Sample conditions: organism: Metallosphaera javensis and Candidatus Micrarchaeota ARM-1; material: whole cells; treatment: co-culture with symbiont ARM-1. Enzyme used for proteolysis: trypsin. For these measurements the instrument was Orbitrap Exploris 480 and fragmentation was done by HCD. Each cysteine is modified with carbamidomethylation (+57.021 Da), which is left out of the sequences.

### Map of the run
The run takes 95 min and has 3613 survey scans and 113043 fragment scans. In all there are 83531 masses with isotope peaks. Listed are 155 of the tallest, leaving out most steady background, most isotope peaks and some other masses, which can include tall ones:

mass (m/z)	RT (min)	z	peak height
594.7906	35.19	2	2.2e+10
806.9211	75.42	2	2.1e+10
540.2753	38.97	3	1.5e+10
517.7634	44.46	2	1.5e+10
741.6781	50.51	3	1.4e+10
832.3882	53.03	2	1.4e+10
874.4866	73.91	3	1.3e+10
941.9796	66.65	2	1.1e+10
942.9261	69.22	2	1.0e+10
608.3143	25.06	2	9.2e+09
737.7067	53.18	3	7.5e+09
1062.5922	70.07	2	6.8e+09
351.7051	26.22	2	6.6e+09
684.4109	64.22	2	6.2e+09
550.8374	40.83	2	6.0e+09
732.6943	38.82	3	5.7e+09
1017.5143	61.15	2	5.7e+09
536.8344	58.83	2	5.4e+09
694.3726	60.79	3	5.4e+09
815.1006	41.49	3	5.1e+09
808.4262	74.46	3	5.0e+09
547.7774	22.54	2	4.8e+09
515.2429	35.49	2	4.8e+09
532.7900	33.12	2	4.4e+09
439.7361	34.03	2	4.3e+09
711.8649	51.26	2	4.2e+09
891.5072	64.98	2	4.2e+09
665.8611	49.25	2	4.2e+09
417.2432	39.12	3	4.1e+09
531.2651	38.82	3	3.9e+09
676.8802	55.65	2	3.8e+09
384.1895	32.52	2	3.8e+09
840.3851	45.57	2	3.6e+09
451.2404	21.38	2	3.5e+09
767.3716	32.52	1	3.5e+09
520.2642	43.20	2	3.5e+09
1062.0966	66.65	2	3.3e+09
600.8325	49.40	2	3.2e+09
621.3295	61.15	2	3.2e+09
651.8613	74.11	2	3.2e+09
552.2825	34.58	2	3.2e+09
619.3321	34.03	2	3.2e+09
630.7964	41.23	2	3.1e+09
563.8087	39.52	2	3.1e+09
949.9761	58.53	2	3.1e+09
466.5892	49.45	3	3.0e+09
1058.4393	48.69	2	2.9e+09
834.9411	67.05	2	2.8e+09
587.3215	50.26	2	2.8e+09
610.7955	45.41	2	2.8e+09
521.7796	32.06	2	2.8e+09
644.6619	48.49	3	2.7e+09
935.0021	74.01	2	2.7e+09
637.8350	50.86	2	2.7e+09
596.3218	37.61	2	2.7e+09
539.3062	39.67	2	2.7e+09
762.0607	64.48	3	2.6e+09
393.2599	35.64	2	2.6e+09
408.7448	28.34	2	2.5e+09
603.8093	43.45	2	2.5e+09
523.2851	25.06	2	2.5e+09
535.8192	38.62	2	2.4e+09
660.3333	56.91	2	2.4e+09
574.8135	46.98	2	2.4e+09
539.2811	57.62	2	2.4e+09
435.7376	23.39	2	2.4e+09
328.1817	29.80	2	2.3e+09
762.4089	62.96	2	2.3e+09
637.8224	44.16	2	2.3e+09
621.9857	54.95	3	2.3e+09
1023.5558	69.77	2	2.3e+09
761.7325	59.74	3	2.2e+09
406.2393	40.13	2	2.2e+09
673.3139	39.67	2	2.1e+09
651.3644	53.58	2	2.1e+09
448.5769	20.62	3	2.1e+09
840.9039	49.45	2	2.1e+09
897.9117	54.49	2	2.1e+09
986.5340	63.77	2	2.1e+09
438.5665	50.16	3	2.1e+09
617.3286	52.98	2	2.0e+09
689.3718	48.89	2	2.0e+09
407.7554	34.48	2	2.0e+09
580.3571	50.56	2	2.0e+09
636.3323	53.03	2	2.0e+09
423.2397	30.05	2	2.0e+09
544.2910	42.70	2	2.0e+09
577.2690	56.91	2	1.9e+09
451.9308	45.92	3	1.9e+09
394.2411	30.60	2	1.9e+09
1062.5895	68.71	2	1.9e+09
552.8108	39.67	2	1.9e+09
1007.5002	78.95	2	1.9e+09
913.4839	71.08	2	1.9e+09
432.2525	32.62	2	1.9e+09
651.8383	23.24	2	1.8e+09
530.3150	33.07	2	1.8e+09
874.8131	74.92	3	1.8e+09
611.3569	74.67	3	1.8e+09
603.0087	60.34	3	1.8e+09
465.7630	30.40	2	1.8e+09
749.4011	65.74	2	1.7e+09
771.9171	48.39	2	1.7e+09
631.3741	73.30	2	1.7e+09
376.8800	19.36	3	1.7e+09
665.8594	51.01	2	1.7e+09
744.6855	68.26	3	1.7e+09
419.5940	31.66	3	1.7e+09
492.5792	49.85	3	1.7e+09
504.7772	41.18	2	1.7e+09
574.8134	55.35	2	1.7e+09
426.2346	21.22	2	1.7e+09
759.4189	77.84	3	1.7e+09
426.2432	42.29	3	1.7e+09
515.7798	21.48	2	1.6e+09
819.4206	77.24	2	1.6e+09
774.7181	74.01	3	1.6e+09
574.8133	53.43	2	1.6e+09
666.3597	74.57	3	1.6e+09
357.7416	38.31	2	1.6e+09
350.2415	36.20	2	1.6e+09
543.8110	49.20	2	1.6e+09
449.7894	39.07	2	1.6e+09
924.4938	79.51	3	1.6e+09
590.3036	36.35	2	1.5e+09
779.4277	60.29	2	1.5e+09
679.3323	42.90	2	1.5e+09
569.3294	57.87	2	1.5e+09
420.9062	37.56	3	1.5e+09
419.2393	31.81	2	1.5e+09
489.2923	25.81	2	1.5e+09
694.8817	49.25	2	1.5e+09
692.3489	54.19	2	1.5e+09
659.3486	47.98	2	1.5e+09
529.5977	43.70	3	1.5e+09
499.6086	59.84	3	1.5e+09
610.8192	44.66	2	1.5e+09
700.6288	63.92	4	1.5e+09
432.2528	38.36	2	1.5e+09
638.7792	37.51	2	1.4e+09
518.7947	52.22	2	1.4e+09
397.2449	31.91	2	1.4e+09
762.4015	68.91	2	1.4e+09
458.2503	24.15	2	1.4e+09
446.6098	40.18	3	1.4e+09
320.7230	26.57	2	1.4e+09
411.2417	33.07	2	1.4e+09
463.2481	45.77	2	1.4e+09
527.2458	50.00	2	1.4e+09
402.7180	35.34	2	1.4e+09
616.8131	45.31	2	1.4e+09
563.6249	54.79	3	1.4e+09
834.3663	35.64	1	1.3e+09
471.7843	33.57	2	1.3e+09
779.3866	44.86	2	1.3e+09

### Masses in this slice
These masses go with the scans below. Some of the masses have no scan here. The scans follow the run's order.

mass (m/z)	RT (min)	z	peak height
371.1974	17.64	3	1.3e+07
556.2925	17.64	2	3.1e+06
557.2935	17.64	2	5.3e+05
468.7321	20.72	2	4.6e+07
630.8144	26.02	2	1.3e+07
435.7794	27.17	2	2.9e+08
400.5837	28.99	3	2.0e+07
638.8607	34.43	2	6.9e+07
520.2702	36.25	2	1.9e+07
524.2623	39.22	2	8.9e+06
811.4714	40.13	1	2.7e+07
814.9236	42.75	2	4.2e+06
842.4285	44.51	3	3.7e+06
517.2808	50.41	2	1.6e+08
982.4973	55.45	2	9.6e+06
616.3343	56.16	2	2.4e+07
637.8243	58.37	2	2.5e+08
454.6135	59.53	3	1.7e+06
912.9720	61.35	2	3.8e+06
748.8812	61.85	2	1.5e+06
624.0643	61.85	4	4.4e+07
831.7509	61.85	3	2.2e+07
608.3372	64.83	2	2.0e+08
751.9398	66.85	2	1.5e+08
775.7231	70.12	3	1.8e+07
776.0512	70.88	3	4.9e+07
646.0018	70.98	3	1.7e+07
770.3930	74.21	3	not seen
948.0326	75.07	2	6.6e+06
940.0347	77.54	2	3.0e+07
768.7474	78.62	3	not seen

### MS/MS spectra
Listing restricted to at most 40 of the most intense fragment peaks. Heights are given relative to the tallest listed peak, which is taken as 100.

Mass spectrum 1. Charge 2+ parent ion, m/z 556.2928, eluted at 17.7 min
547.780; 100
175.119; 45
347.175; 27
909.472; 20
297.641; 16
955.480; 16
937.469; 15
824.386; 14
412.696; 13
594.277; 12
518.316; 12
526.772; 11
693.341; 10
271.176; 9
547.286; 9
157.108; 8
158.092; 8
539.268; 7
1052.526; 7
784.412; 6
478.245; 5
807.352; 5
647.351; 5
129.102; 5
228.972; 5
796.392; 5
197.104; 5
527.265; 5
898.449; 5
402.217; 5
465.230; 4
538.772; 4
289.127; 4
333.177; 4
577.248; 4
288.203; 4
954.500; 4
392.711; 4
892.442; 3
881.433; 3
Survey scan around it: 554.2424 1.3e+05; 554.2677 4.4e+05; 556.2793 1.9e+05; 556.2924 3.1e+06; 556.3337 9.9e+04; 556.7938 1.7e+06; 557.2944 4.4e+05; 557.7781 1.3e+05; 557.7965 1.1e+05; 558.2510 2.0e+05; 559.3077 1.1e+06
Explained peaks: 175.119: y1 +R, 288.203: y2 +L, 518.316: y4 +VM, 647.351: y5 +E, 784.412: y6 +H, 392.711: y6++, 898.449: y7 +N, 955.480: y8 +G, 478.245: y8++, 465.230: b4, 594.277: b5 +E, 297.641: b5++, 693.341: b6 +V, 347.175: b6++, 824.386: b7 +M, 412.696: b7++, 937.469: b8 +L, 157.108: y1-H2O, 158.092: y1-NH3, 271.176: y2-NH3, 402.217: y3-NH3, 881.433: y7-NH3, 197.104: b2-NH3, 577.248: b5-NH3, 289.127: b5-NH3++, 807.352: b7-NH3, 796.392: a7, 909.472: a8, 547.286: prec-H2O++, 547.780: prec-NH3++
Putative peptide: RGNHEVMLR
Reliability: very strong, 99%
Other contenders: none found

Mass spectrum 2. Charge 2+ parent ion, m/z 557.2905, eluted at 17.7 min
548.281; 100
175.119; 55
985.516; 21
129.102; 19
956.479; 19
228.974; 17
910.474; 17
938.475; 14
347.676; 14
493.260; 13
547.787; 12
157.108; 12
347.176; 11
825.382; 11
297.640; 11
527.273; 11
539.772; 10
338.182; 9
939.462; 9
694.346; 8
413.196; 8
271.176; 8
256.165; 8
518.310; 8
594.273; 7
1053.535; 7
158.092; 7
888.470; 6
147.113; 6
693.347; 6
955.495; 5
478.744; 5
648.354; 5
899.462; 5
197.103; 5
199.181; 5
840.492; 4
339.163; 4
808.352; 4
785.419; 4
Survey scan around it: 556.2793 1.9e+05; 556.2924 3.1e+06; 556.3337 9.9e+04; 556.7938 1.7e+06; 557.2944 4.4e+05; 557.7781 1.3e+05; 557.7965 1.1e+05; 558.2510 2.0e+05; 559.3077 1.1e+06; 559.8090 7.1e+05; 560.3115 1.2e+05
Explained peaks: 175.119: y1 +R, 518.310: y4 +VML, 955.495: y8, 594.273: b5, 297.640: b5++, 693.347: b6 +V, 347.176: b6++, 157.108: y1-H2O, 158.092: y1-NH3, 271.176: y2-NH3, 197.103: b2-NH3, 547.787: prec-NH3++, 347.676: b6++ iso1, 694.346: b6 iso1
Putative peptide: RGNHEVMLR at M+2
Reliability: strong, 90%
Other contenders: none found

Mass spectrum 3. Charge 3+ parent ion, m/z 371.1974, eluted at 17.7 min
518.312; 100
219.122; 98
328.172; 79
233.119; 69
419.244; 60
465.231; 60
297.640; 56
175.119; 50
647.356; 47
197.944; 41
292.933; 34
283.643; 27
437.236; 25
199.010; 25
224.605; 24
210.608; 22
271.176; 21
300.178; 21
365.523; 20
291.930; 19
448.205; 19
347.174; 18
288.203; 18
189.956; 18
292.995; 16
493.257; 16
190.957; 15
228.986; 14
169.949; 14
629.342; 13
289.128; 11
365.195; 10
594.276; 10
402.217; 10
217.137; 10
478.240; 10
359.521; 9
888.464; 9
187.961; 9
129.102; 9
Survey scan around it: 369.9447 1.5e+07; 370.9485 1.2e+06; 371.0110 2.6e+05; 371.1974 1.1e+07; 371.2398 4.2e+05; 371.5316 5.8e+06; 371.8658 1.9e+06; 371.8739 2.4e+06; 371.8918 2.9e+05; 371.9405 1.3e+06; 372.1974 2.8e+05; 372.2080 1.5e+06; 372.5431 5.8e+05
The same neutral mass as scan 1, at another charge and at about the same time. Shared peaks include that scan's b5, b5++, b6++, y1, y2, y4, y5 and y8++.
Explained peaks: 175.119: y1 +R, 288.203: y2 +L, 419.244: y3 +M, 518.312: y4 +V, 647.356: y5 +E, 478.240: y8++ +GNH, 328.172: b3 +RGN, 465.231: b4 +H, 233.119: b4++, 594.276: b5 +E, 297.640: b5++, 347.174: b6++ +V, 271.176: y2-NH3, 402.217: y3-NH3, 629.342: y5-H2O, 448.205: b4-NH3, 224.605: b4-NH3++, 289.128: b5-NH3++, 300.178: a3, 437.236: a4, 365.195: prec-H2O+++, 365.523: prec-NH3+++
Putative peptide: RGNHEVMLR
Reliability: very strong, 99%
Other contenders: none found

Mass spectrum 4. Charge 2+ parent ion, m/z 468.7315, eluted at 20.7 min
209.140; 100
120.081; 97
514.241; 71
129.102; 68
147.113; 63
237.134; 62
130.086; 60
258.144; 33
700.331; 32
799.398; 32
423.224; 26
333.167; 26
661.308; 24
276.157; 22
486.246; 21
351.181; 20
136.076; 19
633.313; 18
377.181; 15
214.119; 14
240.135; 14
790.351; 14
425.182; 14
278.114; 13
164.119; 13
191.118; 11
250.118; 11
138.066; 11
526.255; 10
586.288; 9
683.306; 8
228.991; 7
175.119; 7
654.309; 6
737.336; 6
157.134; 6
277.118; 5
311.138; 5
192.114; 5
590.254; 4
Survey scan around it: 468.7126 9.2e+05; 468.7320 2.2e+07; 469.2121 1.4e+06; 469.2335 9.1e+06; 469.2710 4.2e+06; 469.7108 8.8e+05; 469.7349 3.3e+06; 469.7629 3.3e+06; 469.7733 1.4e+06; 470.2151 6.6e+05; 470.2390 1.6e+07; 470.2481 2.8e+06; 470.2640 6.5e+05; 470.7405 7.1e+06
Explained peaks: 147.113: y1 +K, 276.157: y2 +E, 423.224: y3 +F, 586.288: y4 +Y, 700.331: y5 +N, 799.398: y6 +V, 237.134: b2 +HV, 351.181: b3 +N, 514.241: b4 +Y, 661.308: b5 +F, 790.351: b6 +E, 129.102: y1-H2O, 130.086: y1-NH3, 258.144: y2-H2O, 683.306: y5-NH3, 333.167: b3-H2O, 209.140: a2, 486.246: a4, 633.313: a5, 214.119: internal-VN, 250.118: internal-NY-CO, 277.118: internal-FE, 278.114: internal-NY, 311.138: internal-YF, 377.181: internal-VNY, 425.182: internal-NYF, 120.081: imm. F, 136.076: imm. Y
Putative peptide: HVNYFEK
Reliability: very strong, 99%
Other contenders: none found

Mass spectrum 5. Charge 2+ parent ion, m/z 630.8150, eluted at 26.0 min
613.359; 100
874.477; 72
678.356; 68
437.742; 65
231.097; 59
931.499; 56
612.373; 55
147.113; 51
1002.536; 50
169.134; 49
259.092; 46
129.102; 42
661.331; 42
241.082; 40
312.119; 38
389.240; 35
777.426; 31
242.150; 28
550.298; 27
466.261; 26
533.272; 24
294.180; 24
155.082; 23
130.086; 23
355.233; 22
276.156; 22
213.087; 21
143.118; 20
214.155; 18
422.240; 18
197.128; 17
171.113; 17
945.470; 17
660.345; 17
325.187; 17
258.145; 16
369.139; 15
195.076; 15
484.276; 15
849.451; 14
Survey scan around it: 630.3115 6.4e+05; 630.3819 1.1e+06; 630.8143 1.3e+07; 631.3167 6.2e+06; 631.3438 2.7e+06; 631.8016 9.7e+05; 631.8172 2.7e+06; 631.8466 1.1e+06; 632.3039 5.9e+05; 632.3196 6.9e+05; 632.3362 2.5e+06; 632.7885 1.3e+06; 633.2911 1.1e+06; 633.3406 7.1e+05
Explained peaks: 147.113: y1 +K, 294.180: y2 +F, 422.240: y3 +Q, 550.298: y4 +Q, 678.356: y5 +Q, 777.426: y6 +V, 874.477: y7 +P, 437.742: y7++, 931.499: y8 +G, 1002.536: y9 +A, 259.092: b2 +EE, 129.102: y1-H2O, 130.086: y1-NH3, 533.272: y4-NH3, 661.331: y5-NH3, 241.082: b2-H2O, 312.119: b3-H2O, 369.139: b4-H2O, 231.097: a2, 155.082: internal-GP, 169.134: internal-PV-CO, 197.128: internal-PV, 325.187: internal-PVQ
Putative peptide: EEAGPVQQQFK
Reliability: very strong, 99%
Other contenders: none found

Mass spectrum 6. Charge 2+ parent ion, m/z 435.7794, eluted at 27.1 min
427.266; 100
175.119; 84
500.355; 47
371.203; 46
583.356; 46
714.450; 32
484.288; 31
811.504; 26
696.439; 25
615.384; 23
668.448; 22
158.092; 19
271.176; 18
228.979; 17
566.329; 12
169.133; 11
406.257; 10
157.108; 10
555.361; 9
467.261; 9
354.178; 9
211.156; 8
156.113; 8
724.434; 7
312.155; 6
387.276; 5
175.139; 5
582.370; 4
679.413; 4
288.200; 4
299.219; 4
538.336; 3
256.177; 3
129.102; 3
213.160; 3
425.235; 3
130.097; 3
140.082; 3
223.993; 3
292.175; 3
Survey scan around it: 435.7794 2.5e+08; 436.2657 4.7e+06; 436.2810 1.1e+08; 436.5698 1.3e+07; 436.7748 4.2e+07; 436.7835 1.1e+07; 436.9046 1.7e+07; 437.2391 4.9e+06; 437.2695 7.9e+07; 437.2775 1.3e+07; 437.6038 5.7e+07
Explained peaks: 175.119: y1 +R, 288.200: y2 +L, 387.276: y3 +V, 500.355: y4 +I, 615.384: y5 +D, 714.450: y6 +V, 256.177: b2 +RV, 371.203: b3 +D, 484.288: b4 +I, 583.356: b5 +V, 696.439: b6 +L, 157.108: y1-H2O, 158.092: y1-NH3, 271.176: y2-NH3, 354.178: b3-NH3, 467.261: b4-NH3, 566.329: b5-NH3, 679.413: b6-NH3, 555.361: a5, 668.448: a6, 427.266: prec-NH3++, 213.160: internal-IV
Putative peptide: RVDIVLR
Reliability: very strong, 99%
Other contenders: none found

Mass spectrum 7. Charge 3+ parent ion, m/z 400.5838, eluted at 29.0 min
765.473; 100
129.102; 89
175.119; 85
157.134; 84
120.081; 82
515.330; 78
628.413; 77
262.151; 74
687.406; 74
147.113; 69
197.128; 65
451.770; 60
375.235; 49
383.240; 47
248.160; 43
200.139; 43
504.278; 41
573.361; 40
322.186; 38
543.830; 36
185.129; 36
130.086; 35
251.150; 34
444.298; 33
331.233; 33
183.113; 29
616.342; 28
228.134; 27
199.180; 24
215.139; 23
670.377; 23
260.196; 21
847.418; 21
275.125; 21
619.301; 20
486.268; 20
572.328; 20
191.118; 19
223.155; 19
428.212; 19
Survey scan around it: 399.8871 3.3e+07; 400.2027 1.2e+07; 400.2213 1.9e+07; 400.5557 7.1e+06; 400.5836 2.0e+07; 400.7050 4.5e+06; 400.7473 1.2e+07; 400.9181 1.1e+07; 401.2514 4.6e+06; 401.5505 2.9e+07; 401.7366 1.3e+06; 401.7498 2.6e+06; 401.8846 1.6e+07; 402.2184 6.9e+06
Explained peaks: 175.119: y1 +R, 444.298: y4 +GVL, 515.330: y5 +A, 628.413: y6 +I, 765.473: y7 +H, 383.240: y7++, 451.770: y8++ +H, 543.830: y10++ +AI, 185.129: b2 +LA, 572.328: b5 +IHH, 157.134: a2, 228.134: internal-AGV, 322.186: internal-AIH
Putative peptide: LAIHHIAGVLR
Reliability: very strong, 99%
Other contenders: none found

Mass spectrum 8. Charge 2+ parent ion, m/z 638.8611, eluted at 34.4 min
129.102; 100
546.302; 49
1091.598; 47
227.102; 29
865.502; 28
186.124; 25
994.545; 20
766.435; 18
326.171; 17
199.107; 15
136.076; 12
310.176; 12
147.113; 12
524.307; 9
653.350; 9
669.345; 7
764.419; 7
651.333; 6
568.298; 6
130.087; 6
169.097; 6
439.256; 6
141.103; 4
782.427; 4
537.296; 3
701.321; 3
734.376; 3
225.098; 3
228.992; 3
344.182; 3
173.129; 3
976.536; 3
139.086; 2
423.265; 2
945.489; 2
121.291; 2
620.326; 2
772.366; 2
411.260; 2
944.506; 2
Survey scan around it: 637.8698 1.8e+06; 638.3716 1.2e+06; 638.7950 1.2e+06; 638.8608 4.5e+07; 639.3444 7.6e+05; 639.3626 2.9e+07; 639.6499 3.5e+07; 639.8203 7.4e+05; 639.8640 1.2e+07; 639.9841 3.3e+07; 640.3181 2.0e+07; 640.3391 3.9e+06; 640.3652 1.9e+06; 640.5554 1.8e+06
Explained peaks: 147.113: y1 +K, 310.176: y2 +Y, 423.265: y3 +L, 524.307: y4 +T, 653.350: y5 +E, 766.435: y6 +L, 865.502: y7 +V, 994.545: y8 +E, 1091.598: y9 +P, 546.302: y9++, 186.124: b2 +GK, 129.102: y1-H2O, 130.087: y1-NH3, 976.536: y8-H2O, 537.296: y9-H2O++, 169.097: b2-NH3, 199.107: internal-PE-CO, 227.102: internal-PE, 326.171: internal-PEV, 344.182: internal-LET, 439.256: internal-PEVL, 568.298: internal-PEVLE, 669.345: internal-PEVLET, 136.076: imm. Y
Putative peptide: GKPEVLETLYK
Reliability: very strong, 99%
Other contenders: none found

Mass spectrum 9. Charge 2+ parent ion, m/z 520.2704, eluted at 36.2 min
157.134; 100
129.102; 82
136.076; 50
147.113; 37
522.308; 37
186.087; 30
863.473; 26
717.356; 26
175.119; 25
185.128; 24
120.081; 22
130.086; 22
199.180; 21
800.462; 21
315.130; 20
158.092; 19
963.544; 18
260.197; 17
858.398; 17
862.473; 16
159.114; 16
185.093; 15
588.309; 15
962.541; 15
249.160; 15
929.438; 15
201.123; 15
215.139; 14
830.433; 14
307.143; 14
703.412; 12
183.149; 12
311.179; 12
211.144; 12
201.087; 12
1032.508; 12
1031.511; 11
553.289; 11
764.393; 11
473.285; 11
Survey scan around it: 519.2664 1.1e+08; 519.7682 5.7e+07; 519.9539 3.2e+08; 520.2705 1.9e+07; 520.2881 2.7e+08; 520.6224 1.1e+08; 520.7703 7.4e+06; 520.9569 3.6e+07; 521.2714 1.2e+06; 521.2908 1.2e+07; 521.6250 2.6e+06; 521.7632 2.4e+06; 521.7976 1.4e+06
Explained peaks: no assignments
Putative peptide: unknown

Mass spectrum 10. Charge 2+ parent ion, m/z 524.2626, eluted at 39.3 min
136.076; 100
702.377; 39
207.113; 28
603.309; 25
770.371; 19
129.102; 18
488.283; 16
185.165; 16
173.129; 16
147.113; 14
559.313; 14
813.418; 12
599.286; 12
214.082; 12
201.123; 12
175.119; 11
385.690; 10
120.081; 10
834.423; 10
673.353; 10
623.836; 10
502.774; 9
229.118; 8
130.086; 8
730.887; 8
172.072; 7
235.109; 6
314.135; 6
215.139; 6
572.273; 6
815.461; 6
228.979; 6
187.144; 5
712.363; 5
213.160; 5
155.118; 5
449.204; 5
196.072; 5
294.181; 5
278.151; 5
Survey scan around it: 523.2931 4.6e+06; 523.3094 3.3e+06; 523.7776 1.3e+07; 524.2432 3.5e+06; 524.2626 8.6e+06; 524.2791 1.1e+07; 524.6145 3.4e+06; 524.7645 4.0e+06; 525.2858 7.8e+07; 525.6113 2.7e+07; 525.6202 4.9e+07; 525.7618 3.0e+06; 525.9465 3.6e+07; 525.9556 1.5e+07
Explained peaks: 147.113: y1 +K, 278.151: y2 +M, 599.286: y5 +TGY, 712.363: y6 +L, 813.418: y7 +T, 235.109: b2 +AY, 770.371: b7, 129.102: y1-H2O, 130.086: y1-NH3, 207.113: a2, 136.076: imm. Y
Putative peptide: AYTLTGYMK
Reliability: very strong, 99%
Other contenders: none found
Probably mixed in: GSSIVDLAER, charge 2, m/z 523.78; its peaks: 175.119: y1, 488.283: y4, 603.309: y5, 702.377: y6, 815.461: y7

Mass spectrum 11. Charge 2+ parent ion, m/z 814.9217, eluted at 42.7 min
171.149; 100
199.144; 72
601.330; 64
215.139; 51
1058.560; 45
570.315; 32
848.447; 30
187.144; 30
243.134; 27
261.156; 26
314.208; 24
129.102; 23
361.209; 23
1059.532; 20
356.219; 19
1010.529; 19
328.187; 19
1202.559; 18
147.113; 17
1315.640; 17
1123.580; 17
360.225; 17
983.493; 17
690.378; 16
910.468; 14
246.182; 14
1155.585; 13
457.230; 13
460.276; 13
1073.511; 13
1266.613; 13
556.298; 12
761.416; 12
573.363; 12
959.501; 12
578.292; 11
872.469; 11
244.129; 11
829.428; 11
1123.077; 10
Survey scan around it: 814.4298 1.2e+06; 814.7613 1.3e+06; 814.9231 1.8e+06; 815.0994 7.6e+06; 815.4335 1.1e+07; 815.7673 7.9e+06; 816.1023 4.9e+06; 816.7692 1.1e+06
Explained peaks: 147.113: y1 +K, 601.330: y6, 1073.511: y10, 1202.559: y11 +E, 1315.640: y12 +L, 215.139: b2 +TL, 314.208: b3 +V, 129.102: y1-H2O, 187.144: a2, 457.230: internal-VLED
Putative peptide: TLVLEDEEVPAGTQK
Reliability: very strong, 99%
Other contenders: none found

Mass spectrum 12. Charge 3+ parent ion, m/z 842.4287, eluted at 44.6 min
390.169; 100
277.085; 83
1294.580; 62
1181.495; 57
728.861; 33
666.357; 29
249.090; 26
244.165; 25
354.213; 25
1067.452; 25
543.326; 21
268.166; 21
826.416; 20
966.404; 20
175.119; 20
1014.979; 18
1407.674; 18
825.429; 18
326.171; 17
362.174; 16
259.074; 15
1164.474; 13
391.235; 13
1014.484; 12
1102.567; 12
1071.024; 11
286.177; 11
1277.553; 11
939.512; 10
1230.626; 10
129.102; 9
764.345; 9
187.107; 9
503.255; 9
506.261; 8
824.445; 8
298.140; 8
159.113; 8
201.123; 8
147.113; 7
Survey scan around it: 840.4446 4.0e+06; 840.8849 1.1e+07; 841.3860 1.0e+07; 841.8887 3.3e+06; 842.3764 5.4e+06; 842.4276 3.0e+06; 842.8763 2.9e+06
Explained peaks: no assignments
Putative peptide: unassigned

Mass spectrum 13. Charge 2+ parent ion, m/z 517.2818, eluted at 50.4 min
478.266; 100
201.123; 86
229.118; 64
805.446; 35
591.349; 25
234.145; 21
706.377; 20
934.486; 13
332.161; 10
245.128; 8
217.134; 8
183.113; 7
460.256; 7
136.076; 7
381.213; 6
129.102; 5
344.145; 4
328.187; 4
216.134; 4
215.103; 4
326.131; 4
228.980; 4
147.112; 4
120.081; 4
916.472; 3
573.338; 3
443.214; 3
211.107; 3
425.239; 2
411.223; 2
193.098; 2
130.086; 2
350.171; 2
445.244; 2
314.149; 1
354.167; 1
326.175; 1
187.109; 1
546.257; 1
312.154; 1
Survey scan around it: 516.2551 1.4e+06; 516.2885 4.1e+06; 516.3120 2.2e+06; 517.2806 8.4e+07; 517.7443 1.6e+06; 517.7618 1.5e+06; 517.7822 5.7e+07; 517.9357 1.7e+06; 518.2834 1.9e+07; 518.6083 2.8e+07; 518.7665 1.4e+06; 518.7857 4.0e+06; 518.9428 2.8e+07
Explained peaks: no assignments
Putative peptide: no peptide assigned

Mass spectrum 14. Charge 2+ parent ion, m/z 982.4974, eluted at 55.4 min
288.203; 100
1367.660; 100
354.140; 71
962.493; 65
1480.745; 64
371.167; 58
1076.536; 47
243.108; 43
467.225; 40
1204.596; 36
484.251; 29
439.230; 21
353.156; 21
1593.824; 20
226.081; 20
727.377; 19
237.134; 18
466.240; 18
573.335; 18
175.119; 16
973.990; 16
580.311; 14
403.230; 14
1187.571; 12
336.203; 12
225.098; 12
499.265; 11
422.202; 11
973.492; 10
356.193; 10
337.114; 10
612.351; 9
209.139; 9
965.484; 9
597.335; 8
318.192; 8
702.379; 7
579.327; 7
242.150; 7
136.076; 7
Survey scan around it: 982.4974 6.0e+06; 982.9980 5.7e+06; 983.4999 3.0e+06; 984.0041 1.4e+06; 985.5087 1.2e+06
Explained peaks: 175.119: y1 +R, 288.203: y2 +I, 403.230: y3 +D, 573.335: y5 +AV, 702.379: y6 +E, 962.493: y8 +PY, 1076.536: y9 +N, 1204.596: y10 +Q, 1367.660: y11 +Y, 1480.745: y12 +I, 1593.824: y13 +I, 243.108: b2 +QN, 371.167: b3 +Q, 484.251: b4 +I, 597.335: b5 +I, 1187.571: y10-NH3, 225.098: b2-H2O, 226.081: b2-NH3, 353.156: b3-H2O, 354.140: b3-NH3, 466.240: b4-H2O, 467.225: b4-NH3, 579.327: b5-H2O, 580.311: b5-NH3, 973.492: prec-H2O++, 973.990: prec-NH3++, 242.150: internal-QI, 356.193: internal-NQI, 136.076: imm. Y
Putative peptide: QNQIIYQNPYEAVDIR
Reliability: very strong, 99%
Other contenders: none found

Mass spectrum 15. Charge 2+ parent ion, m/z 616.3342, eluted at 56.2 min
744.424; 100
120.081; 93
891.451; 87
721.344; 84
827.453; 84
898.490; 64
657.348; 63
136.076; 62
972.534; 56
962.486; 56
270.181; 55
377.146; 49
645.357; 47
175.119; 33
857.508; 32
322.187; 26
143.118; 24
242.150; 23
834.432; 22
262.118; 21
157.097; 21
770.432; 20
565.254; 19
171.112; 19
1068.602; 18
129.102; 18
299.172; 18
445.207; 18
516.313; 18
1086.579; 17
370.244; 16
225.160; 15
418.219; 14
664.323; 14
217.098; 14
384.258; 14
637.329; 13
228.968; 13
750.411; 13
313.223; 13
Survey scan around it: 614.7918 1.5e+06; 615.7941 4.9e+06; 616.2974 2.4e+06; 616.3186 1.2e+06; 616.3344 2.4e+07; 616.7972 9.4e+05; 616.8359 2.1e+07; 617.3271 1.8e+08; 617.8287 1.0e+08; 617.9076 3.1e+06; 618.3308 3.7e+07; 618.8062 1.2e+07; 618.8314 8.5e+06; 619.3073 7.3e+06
Explained peaks: 175.119: y1 +R, 418.219: y3 +GW, 565.254: y4 +M[+15.9949], 664.323: y5 +V, 721.344: y6 +G, 834.432: y7 +L, 891.451: y8 +G, 962.486: y9 +A, 157.097: b2 +VG, 270.181: b3 +L, 657.348: y6-CH4SO, 770.432: y7-CH4SO, 827.453: y8-CH4SO, 898.490: y9-CH4SO, 129.102: a2, 242.150: internal-GLA, 299.172: internal-GLAG
Putative peptide: VGLAGLGVM[+15.9949]GWR
Reliability: very strong, 99%
Other contenders: none found

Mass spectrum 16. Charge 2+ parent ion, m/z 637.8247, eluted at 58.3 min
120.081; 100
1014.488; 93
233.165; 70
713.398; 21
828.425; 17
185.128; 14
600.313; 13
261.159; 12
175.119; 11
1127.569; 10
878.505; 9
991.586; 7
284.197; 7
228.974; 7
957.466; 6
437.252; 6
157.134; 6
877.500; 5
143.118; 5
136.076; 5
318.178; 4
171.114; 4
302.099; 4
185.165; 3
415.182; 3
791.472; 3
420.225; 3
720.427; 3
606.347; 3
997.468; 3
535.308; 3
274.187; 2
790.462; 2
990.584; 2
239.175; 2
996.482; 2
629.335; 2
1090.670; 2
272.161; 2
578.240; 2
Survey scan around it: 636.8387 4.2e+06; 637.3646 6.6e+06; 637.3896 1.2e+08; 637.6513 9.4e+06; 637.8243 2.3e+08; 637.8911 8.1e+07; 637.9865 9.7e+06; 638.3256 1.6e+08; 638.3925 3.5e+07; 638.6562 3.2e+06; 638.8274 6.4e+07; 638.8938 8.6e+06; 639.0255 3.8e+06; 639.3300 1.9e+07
Explained peaks: 175.119: y1 +R, 274.187: y2 +V, 437.252: y3 +Y, 600.313: y4 +Y, 713.398: y5 +L, 828.425: y6 +D, 957.466: y7 +E, 1014.488: y8 +G, 1127.569: y9 +L, 261.159: b2 +FL, 318.178: b3 +G, 420.225: y3-NH3, 996.482: y8-H2O, 997.468: y8-NH3, 233.165: a2, 143.118: internal-LG-CO, 171.114: internal-LG, 302.099: internal-GED, 415.182: internal-LGED, 120.081: imm. F, 136.076: imm. Y
Putative peptide: FLGEDLYYVR
Reliability: very strong, 99%
Other contenders: none found

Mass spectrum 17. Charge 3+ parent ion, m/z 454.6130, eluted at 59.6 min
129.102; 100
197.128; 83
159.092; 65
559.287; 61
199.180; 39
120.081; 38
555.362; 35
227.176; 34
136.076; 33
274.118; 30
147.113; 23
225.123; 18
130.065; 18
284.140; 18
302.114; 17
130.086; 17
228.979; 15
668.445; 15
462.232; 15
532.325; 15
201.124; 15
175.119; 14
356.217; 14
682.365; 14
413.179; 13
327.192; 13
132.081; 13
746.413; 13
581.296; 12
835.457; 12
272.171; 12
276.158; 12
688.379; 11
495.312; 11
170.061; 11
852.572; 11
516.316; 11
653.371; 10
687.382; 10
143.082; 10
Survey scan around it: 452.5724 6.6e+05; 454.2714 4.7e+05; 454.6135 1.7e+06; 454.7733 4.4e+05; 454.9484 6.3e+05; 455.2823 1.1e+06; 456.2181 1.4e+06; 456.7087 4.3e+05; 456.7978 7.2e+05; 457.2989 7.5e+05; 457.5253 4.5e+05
Explained peaks: 175.119: y1 +R, 272.171: y2 +P, 555.362: y5 +GLL, 668.445: y6 +I, 852.572: y8 +AI, 495.312: y9++ +H, 581.296: b6
Putative peptide: STLAHAIIGLLPR
Reliability: strong, 90%
Other contenders: none found

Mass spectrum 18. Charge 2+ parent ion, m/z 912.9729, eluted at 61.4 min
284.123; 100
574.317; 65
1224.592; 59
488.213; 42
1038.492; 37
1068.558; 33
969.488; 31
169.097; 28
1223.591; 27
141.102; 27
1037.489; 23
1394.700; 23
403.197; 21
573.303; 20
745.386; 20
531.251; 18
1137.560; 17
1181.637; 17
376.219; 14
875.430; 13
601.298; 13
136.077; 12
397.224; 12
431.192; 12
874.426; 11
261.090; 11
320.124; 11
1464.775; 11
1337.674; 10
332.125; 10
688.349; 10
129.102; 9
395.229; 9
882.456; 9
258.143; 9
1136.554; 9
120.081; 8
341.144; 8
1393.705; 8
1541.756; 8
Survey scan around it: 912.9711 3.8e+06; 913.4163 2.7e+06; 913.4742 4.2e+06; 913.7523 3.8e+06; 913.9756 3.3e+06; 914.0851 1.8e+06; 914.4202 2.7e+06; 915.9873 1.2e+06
Explained peaks: no assignments
Putative peptide: not identified

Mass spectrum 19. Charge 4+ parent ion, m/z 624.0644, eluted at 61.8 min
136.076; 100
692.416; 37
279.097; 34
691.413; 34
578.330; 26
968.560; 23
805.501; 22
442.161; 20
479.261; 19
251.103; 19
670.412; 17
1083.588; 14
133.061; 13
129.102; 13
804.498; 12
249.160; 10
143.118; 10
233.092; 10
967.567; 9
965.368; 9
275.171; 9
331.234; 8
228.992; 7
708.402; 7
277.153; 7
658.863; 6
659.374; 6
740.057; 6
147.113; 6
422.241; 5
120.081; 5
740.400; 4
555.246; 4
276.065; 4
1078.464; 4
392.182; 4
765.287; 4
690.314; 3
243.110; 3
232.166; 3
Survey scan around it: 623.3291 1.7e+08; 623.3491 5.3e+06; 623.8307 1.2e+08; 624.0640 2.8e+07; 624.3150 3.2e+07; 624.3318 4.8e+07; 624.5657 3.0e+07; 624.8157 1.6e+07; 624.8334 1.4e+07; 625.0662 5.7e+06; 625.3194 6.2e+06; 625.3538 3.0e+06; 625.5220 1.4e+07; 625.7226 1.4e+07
Explained peaks: 232.166: y2 +K[+14.0157]A, 331.234: y3 +V, 670.412: y6 +PLE, 658.863: y11++, 708.402: y12++ +V, 740.057: y19+++, 276.065: b2 +DC, 765.287: b6, 965.368: b8 +AE, 1078.464: b9 +L, 120.081: imm. F
Putative peptide: DCSEK[+14.0157]MAELVNQEFKPLEVK[+14.0157]A
Reliability: very weak, 25%
Other contenders: DCSE[+14.0157]KMAELVNQEFKPLEVK[+14.0157]A, very weak, 10%
The site of the modification is ambiguous.

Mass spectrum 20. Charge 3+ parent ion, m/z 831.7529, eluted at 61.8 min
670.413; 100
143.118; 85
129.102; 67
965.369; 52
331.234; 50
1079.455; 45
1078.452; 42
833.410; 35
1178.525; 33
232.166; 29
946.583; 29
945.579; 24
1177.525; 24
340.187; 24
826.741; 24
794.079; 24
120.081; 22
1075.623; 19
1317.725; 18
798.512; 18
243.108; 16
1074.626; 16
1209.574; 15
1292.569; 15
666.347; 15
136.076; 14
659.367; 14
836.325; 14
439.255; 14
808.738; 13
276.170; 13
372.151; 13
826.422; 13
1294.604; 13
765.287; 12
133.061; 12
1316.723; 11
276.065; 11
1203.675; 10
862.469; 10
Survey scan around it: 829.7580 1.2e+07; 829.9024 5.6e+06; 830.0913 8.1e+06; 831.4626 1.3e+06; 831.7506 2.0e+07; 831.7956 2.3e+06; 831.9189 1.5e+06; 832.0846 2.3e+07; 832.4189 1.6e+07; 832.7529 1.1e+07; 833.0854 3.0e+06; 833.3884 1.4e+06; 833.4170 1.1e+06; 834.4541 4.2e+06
Explained peaks: 232.166: y2 +K[+14.0157]A, 331.234: y3 +V, 670.413: y6 +PLE, 798.512: y7 +K, 945.579: y8 +F, 1074.626: y9 +E, 1316.723: y11 +NQ, 276.065: b2 +DC, 765.287: b6, 836.325: b7 +A, 965.369: b8 +E, 1078.452: b9 +L, 1177.525: b10 +V, 243.108: internal-NQ, 276.170: internal-FK, 340.187: internal-PLE, 372.151: internal-NQE, 439.255: internal-PLEV, 120.081: imm. F, 946.583: y8 iso1, 1075.623: y9 iso1, 1079.455: b9 iso1, 1178.525: b10 iso1, 1317.725: y11 iso1
Putative peptide: DCSEK[+14.0157]MAELVNQEFKPLEVK[+14.0157]A
Reliability: moderate, 65%
Other contenders: DCSE[+14.0157]KMAELVNQEFKPLEVK[+14.0157]A, very weak, 20%
The site of the modification is ambiguous.

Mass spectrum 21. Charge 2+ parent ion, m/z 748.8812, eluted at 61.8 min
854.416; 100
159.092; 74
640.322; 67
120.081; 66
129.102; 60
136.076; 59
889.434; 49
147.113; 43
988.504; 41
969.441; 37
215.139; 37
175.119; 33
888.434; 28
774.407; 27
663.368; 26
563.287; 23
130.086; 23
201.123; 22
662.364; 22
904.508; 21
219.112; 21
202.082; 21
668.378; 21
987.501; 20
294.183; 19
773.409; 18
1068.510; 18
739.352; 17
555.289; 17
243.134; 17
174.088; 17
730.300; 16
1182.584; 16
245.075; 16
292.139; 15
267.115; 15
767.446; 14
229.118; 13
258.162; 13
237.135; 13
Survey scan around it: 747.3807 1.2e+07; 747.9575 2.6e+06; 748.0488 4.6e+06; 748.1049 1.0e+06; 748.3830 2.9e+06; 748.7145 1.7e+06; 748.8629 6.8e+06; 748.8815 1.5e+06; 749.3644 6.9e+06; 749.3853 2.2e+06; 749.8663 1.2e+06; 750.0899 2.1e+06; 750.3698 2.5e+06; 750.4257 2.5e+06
Explained peaks: 147.113: y1 +K, 294.183: y2 +F, 555.289: y4 +FN, 668.378: y5 +I, 767.446: y6 +V, 904.508: y7 +H, 202.082: b2 +NS, 129.102: y1-H2O, 130.086: y1-NH3, 174.088: a2, 120.081: imm. F, 136.076: imm. Y
Putative peptide: NSYDIHVIFNFK
Reliability: very strong, 99%
Other contenders: none found

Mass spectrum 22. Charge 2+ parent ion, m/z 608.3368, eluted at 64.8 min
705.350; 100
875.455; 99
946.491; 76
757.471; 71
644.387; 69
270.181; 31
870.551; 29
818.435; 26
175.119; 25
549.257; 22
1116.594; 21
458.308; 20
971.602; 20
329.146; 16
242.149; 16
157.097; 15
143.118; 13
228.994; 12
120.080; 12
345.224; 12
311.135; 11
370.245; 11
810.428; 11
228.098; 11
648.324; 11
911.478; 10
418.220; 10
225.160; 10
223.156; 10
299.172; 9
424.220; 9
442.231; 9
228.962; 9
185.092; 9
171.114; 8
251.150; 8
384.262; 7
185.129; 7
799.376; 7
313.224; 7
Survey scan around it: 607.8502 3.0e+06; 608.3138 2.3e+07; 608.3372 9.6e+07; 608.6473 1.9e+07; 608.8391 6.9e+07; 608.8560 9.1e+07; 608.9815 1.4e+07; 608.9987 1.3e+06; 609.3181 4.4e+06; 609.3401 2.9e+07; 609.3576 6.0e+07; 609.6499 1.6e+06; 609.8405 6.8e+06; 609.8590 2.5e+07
Compared with scan 15, this peptide measures about 15.99 Da lighter. The peaks in common include scan 15's b2, b3, y1 and y3. Moved by the same mass: that scan's y4 to 549.257, y5 to 648.324, y6 to 705.350, y7 to 818.435, y8 to 875.455.
Explained peaks: 175.119: y1 +R, 418.220: y3 +GW, 549.257: y4 +M, 648.324: y5 +V, 705.350: y6 +G, 818.435: y7 +L, 875.455: y8 +G, 946.491: y9 +A, 1116.594: y11 +GL, 157.097: b2 +VG, 270.181: b3 +L, 143.118: internal-GL-CO, 171.114: internal-GL, 185.129: internal-LA, 242.149: internal-GLA, 299.172: internal-GLAG
Putative peptide: VGLAGLGVMGWR
Reliability: very strong, 99%
Other contenders: none found

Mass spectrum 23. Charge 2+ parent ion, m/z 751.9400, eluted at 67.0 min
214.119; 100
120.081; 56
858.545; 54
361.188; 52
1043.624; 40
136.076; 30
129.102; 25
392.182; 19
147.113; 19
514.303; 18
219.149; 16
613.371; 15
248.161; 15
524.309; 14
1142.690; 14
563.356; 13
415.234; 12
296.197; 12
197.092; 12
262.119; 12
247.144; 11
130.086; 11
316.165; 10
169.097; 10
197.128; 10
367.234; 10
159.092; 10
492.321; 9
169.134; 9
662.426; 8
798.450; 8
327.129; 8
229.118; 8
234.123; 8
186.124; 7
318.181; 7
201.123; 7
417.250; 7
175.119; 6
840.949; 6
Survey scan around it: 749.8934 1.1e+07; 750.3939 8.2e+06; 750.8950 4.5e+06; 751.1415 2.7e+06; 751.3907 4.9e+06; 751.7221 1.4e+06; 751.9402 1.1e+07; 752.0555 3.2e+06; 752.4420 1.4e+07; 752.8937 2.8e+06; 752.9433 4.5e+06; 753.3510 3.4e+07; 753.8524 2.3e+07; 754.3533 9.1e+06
Explained peaks: 147.113: y1 +K, 492.321: y4 +FVV, 563.356: y5 +A, 662.426: y6 +V, 858.545: y8 +PV, 1043.624: y10 +GQ, 1142.690: y11 +V, 214.119: b2 +VN, 361.188: b3 +F, 129.102: y1-H2O, 130.086: y1-NH3, 197.092: b2-NH3, 186.124: a2, 169.134: internal-PV-CO, 197.128: internal-PV, 219.149: internal-FV-CO, 234.123: internal-NF-CO, 247.144: internal-FV, 262.119: internal-NF, 296.197: internal-PVV, 318.181: internal-VAF, 367.234: internal-PVVA, 417.250: internal-VVAF, 514.303: internal-PVVAF, 613.371: internal-PVVAFV, 120.081: imm. F
Putative peptide: VNFVGQPVVAFVVK
Reliability: very strong, 99%
Other contenders: none found

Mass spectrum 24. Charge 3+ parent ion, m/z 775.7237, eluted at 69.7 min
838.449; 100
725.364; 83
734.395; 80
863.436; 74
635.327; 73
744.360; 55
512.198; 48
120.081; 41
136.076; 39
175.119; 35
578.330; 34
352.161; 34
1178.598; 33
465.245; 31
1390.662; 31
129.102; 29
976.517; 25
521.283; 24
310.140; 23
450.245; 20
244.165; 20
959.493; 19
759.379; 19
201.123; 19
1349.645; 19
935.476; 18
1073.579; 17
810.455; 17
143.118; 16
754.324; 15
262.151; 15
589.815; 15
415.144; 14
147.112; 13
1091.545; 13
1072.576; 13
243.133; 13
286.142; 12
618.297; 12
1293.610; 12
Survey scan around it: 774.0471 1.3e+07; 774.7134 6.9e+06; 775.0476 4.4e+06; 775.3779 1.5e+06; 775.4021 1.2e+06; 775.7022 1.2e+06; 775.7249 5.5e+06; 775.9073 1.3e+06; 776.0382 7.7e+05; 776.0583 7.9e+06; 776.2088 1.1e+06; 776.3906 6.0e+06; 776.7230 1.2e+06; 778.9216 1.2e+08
Explained peaks: 175.119: y1 +R, 450.245: y3 +FQ, 521.283: y4 +A, 635.327: y5 +N, 734.395: y6 +V, 863.436: y7 +E, 976.517: y8 +L, 1091.545: y9 +D, 1293.610: y11 +DS, 1390.662: y12 +P, 744.360: y13++ +P, 352.161: b3 +DVH, 465.245: b4 +L, 578.330: b5 +L, 725.364: b6 +M[+15.9949], 838.449: b7 +L, 1349.645: b12, 618.297: y5-NH3, 959.493: y8-NH3, 810.455: a7, 243.133: internal-LE, 310.140: internal-PPD, 415.144: internal-PDSD, 512.198: internal-PPDSD, 120.081: imm. F
Putative peptide: DVHLLM[+15.9949]LPPDSDLEVNAFQR
Reliability: very strong, 99%
Other contenders: none found

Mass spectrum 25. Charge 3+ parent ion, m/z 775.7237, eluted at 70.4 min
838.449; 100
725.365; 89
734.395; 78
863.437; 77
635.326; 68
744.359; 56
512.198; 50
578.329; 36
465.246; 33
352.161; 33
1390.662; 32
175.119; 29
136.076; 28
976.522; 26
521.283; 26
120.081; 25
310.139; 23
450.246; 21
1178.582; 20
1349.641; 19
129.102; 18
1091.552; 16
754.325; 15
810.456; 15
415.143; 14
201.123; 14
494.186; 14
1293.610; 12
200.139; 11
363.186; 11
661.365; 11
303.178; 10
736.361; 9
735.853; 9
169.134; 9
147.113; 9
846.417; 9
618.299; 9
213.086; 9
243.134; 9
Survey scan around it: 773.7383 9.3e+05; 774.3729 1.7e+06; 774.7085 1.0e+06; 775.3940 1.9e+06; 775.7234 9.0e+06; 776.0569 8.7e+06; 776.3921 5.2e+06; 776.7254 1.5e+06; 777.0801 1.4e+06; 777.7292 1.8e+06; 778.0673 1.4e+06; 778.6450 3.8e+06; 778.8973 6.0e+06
The same precursor as scan 24. Recurring here: scan 24's y5, y6, y7, y8, y9, y11, y12 and y13++.
Explained peaks: 175.119: y1 +R, 303.178: y2 +Q, 450.246: y3 +F, 521.283: y4 +A, 635.326: y5 +N, 734.395: y6 +V, 863.437: y7 +E, 976.522: y8 +L, 1091.552: y9 +D, 1178.582: y10 +S, 1293.610: y11 +D, 1390.662: y12 +P, 744.359: y13++ +P, 352.161: b3 +DVH, 465.246: b4 +L, 578.329: b5 +L, 725.365: b6 +M[+15.9949], 363.186: b6++, 838.449: b7 +L, 1349.641: b12, 618.299: y5-NH3, 846.417: y7-NH3, 735.853: y13-NH3++, 661.365: b6-CH4SO, 810.456: a7, 213.086: internal-PD, 243.134: internal-LE, 310.139: internal-PPD, 415.143: internal-PDSD, 512.198: internal-PPDSD, 120.081: imm. F, 736.361: y13-NH3++ iso1
Putative peptide: DVHLLM[+15.9949]LPPDSDLEVNAFQR
Reliability: very strong, 99%
Other contenders: none found

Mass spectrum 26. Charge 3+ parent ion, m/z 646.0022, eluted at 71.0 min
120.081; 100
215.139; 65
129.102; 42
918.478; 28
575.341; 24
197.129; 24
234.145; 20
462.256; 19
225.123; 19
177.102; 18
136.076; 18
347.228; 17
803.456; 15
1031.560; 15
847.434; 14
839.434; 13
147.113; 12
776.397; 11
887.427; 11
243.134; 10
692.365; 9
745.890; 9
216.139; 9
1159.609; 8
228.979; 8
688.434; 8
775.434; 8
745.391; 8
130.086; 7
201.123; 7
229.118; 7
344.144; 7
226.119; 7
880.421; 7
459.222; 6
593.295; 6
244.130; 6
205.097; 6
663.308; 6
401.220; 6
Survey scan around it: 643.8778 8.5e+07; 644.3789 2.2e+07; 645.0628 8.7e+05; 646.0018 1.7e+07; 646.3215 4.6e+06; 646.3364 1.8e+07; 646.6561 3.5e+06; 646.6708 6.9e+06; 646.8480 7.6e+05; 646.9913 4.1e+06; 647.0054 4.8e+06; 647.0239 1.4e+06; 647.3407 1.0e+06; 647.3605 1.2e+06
Explained peaks: 147.113: y1 +K, 234.145: y2 +S, 347.228: y3 +L, 462.256: y4 +D, 575.341: y5 +L, 803.456: y7 +DI, 918.478: y8 +D, 1031.560: y9 +I, 1159.609: y10 +Q, 745.391: y13++ +SDK, 847.434: y15++ +GF, 243.134: b2 +EL, 129.102: y1-H2O, 130.086: y1-NH3, 225.123: b2-H2O, 887.427: b8-H2O, 215.139: a2, 177.102: internal-GF-CO, 201.123: internal-LS, 205.097: internal-GF, 229.118: internal-ID, 244.130: internal-DK, 344.144: internal-IDD, 459.222: internal-SDKQ, 120.081: imm. F, 745.890: y13++ iso1
Putative peptide: ELGFSDKQIDDILDLSK
Reliability: very strong, 99%
Other contenders: none found

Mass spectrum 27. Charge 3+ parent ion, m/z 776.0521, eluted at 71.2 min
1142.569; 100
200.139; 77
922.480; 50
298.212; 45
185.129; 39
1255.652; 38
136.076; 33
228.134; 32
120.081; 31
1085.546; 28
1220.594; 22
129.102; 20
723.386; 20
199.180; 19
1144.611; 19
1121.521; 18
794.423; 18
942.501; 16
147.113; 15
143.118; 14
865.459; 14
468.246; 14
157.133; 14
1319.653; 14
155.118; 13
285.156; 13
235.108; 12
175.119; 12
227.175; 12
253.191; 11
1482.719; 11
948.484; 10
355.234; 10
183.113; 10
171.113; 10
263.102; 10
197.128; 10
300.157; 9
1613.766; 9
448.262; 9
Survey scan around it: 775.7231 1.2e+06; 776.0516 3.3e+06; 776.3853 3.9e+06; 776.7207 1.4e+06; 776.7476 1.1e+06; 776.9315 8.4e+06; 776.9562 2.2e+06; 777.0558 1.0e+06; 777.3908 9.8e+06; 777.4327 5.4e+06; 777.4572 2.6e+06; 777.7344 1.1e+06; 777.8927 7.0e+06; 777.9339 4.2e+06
Explained peaks: no assignments
Putative peptide: none found

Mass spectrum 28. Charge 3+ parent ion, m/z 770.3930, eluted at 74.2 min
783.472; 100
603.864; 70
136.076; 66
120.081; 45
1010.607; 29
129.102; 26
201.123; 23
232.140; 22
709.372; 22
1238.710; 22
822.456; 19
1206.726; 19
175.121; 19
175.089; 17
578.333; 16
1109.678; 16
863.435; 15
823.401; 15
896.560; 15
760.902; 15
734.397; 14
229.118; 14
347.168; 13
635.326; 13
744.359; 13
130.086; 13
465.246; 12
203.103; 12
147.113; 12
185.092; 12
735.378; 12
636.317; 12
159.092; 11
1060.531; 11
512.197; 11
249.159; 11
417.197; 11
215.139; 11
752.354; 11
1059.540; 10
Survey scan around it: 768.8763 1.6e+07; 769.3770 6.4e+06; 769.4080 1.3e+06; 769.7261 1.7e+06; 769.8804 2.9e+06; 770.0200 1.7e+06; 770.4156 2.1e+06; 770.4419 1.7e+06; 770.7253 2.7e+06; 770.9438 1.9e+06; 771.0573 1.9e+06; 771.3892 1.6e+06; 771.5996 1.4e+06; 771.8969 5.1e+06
Compared with scan 24, this peptide measures about 15.99 Da lighter. The peaks in common include scan 24's b4, b5, y1, y5, y6, y7 and y13++. Moved by the same mass: scan 24's b6 to 709.372, b7 to 822.456.
Explained peaks: 175.121: y1 +R, 635.326: y5, 734.397: y6 +V, 863.435: y7 +E, 744.359: y13++, 465.246: b4, 578.333: b5 +L, 709.372: b6 +M, 822.456: b7 +L, 512.197: internal-PPDSD, 120.081: imm. F
Putative peptide: DVHLLMLPPDSDLEVNAFQR
Reliability: strong, 90%
Other contenders: none found

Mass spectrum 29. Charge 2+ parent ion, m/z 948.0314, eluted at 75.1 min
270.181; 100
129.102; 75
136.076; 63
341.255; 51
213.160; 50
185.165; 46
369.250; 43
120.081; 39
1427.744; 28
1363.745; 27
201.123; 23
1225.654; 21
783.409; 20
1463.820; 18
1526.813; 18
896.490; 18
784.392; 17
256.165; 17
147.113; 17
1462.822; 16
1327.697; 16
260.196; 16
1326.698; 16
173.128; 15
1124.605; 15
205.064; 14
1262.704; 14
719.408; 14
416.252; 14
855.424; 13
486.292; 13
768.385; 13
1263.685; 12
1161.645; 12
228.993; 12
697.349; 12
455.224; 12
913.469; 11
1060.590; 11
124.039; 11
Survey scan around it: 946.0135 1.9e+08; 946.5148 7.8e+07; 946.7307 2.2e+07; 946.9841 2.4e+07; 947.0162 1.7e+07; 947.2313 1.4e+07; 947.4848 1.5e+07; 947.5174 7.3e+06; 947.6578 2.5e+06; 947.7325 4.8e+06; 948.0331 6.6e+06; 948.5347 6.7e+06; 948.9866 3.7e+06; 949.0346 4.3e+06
Explained peaks: 147.113: y1 +K, 260.196: y2 +L, 783.409: y7, 896.490: y8 +L, 1124.605: y10 +DL, 1225.654: y11 +T, 1326.698: y12 +T, 1427.744: y13 +T, 1526.813: y14 +V, 213.160: b2 +VL, 270.181: b3 +G, 369.250: b4 +V, 129.102: y1-H2O, 719.408: y7-CH4SO, 1161.645: y11-CH4SO, 1262.704: y12-CH4SO, 1363.745: y13-CH4SO, 1462.822: y14-CH4SO, 185.165: a2, 341.255: a4, 173.128: internal-VT-CO, 201.123: internal-VT, 256.165: internal-GVV, 136.076: imm. Y, 1327.697: y12 iso1, 1463.820: y14-CH4SO iso1
Putative peptide: VLGVVTTTDLLYM[+15.9949]AAALK
Reliability: very strong, 99%
Other contenders: none found

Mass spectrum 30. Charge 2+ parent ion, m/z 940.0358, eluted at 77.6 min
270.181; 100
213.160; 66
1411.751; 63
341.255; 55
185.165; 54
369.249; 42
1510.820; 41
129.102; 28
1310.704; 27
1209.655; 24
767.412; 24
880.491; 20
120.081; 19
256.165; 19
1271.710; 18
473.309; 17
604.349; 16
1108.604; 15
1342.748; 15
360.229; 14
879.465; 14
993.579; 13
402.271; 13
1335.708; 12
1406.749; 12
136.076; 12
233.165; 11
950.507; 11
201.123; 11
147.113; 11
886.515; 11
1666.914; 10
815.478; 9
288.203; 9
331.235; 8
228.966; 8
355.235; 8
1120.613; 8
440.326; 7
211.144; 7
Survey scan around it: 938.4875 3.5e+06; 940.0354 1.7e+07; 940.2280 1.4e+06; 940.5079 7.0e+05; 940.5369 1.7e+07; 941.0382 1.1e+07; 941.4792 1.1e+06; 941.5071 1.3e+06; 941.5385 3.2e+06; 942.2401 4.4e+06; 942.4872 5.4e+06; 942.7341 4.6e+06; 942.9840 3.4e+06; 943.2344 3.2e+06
Relative to scan 29, this peptide measures about 15.99 Da lighter. The peaks in common include scan 29's b2, b3, b4 and y1. Shifted by that mass: that scan's y7 to 767.412, y8 to 880.491, y10 to 1108.604, y11 to 1209.655, y12 to 1310.704.
Explained peaks: 147.113: y1 +K, 331.235: y3 +AL, 402.271: y4 +A, 473.309: y5 +A, 604.349: y6 +M, 767.412: y7 +Y, 880.491: y8 +L, 993.579: y9 +L, 1108.604: y10 +D, 1209.655: y11 +T, 1310.704: y12 +T, 1411.751: y13 +T, 1510.820: y14 +V, 1666.914: y16 +GV, 213.160: b2 +VL, 270.181: b3 +G, 369.249: b4 +V, 1406.749: b13, 129.102: y1-H2O, 185.165: a2, 341.255: a4, 201.123: internal-VT, 256.165: internal-GVV, 136.076: imm. Y
Putative peptide: VLGVVTTTDLLYMAAALK
Reliability: very strong, 99%
Other contenders: none found

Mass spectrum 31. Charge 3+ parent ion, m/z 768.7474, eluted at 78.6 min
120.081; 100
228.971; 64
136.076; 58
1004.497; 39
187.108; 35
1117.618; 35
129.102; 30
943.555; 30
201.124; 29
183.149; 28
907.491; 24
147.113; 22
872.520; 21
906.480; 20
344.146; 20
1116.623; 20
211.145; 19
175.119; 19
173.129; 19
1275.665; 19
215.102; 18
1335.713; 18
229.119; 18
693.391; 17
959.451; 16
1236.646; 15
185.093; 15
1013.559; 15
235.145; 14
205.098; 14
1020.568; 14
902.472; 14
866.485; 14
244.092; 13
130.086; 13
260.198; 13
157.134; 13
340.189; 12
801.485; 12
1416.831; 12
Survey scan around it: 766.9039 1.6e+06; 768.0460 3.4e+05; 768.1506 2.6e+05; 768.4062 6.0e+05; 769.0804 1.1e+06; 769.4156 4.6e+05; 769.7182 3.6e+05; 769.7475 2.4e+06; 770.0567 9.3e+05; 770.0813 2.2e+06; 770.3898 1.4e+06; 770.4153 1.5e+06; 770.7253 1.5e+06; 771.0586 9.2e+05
Explained peaks: 147.113: y1 +K, 801.485: y8, 872.520: y9 +A, 943.555: y10 +A, 1416.831: y15, 959.451: b9, 129.102: y1-H2O, 130.086: y1-NH3, 185.093: a2, 120.081: imm. F, 136.076: imm. Y
Putative peptide: DPSTNPYLAFAAIAAAALDGVKK
Reliability: strong, 90%
Other contenders: none found

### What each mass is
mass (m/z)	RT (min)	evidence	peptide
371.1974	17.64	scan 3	RGNHEVMLR
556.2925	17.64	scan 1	RGNHEVMLR
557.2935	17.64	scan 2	RGNHEVMLR at M+2
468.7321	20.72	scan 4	HVNYFEK
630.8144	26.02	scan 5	EEAGPVQQQFK
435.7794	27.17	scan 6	RVDIVLR
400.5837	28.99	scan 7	LAIHHIAGVLR
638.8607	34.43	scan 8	GKPEVLETLYK
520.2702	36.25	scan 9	unlabelled
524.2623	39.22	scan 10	AYTLTGYMK
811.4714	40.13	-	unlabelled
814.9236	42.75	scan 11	TLVLEDEEVPAGTQK
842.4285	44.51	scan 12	unlabelled
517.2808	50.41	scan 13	unlabelled
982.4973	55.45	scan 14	QNQIIYQNPYEAVDIR
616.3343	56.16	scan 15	VGLAGLGVM[+15.9949]GWR
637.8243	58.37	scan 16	FLGEDLYYVR
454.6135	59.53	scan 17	STLAHAIIGLLPR
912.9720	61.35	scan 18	unlabelled
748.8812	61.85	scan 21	NSYDIHVIFNFK
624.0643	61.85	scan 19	DCSEK[+14.0157]MAELVNQEFKPLEVK[+14.0157]A (only a guess)
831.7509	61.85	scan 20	DCSEK[+14.0157]MAELVNQEFKPLEVK[+14.0157]A (site uncertain)
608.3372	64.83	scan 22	VGLAGLGVMGWR
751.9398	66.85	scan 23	VNFVGQPVVAFVVK
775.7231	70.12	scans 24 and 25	DVHLLM[+15.9949]LPPDSDLEVNAFQR
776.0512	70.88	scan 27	unlabelled
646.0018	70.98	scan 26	ELGFSDKQIDDILDLSK
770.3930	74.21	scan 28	DVHLLMLPPDSDLEVNAFQR
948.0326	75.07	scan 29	VLGVVTTTDLLYM[+15.9949]AAALK
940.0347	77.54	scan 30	VLGVVTTTDLLYMAAALK
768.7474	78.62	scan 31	DPSTNPYLAFAAIAAAALDGVKK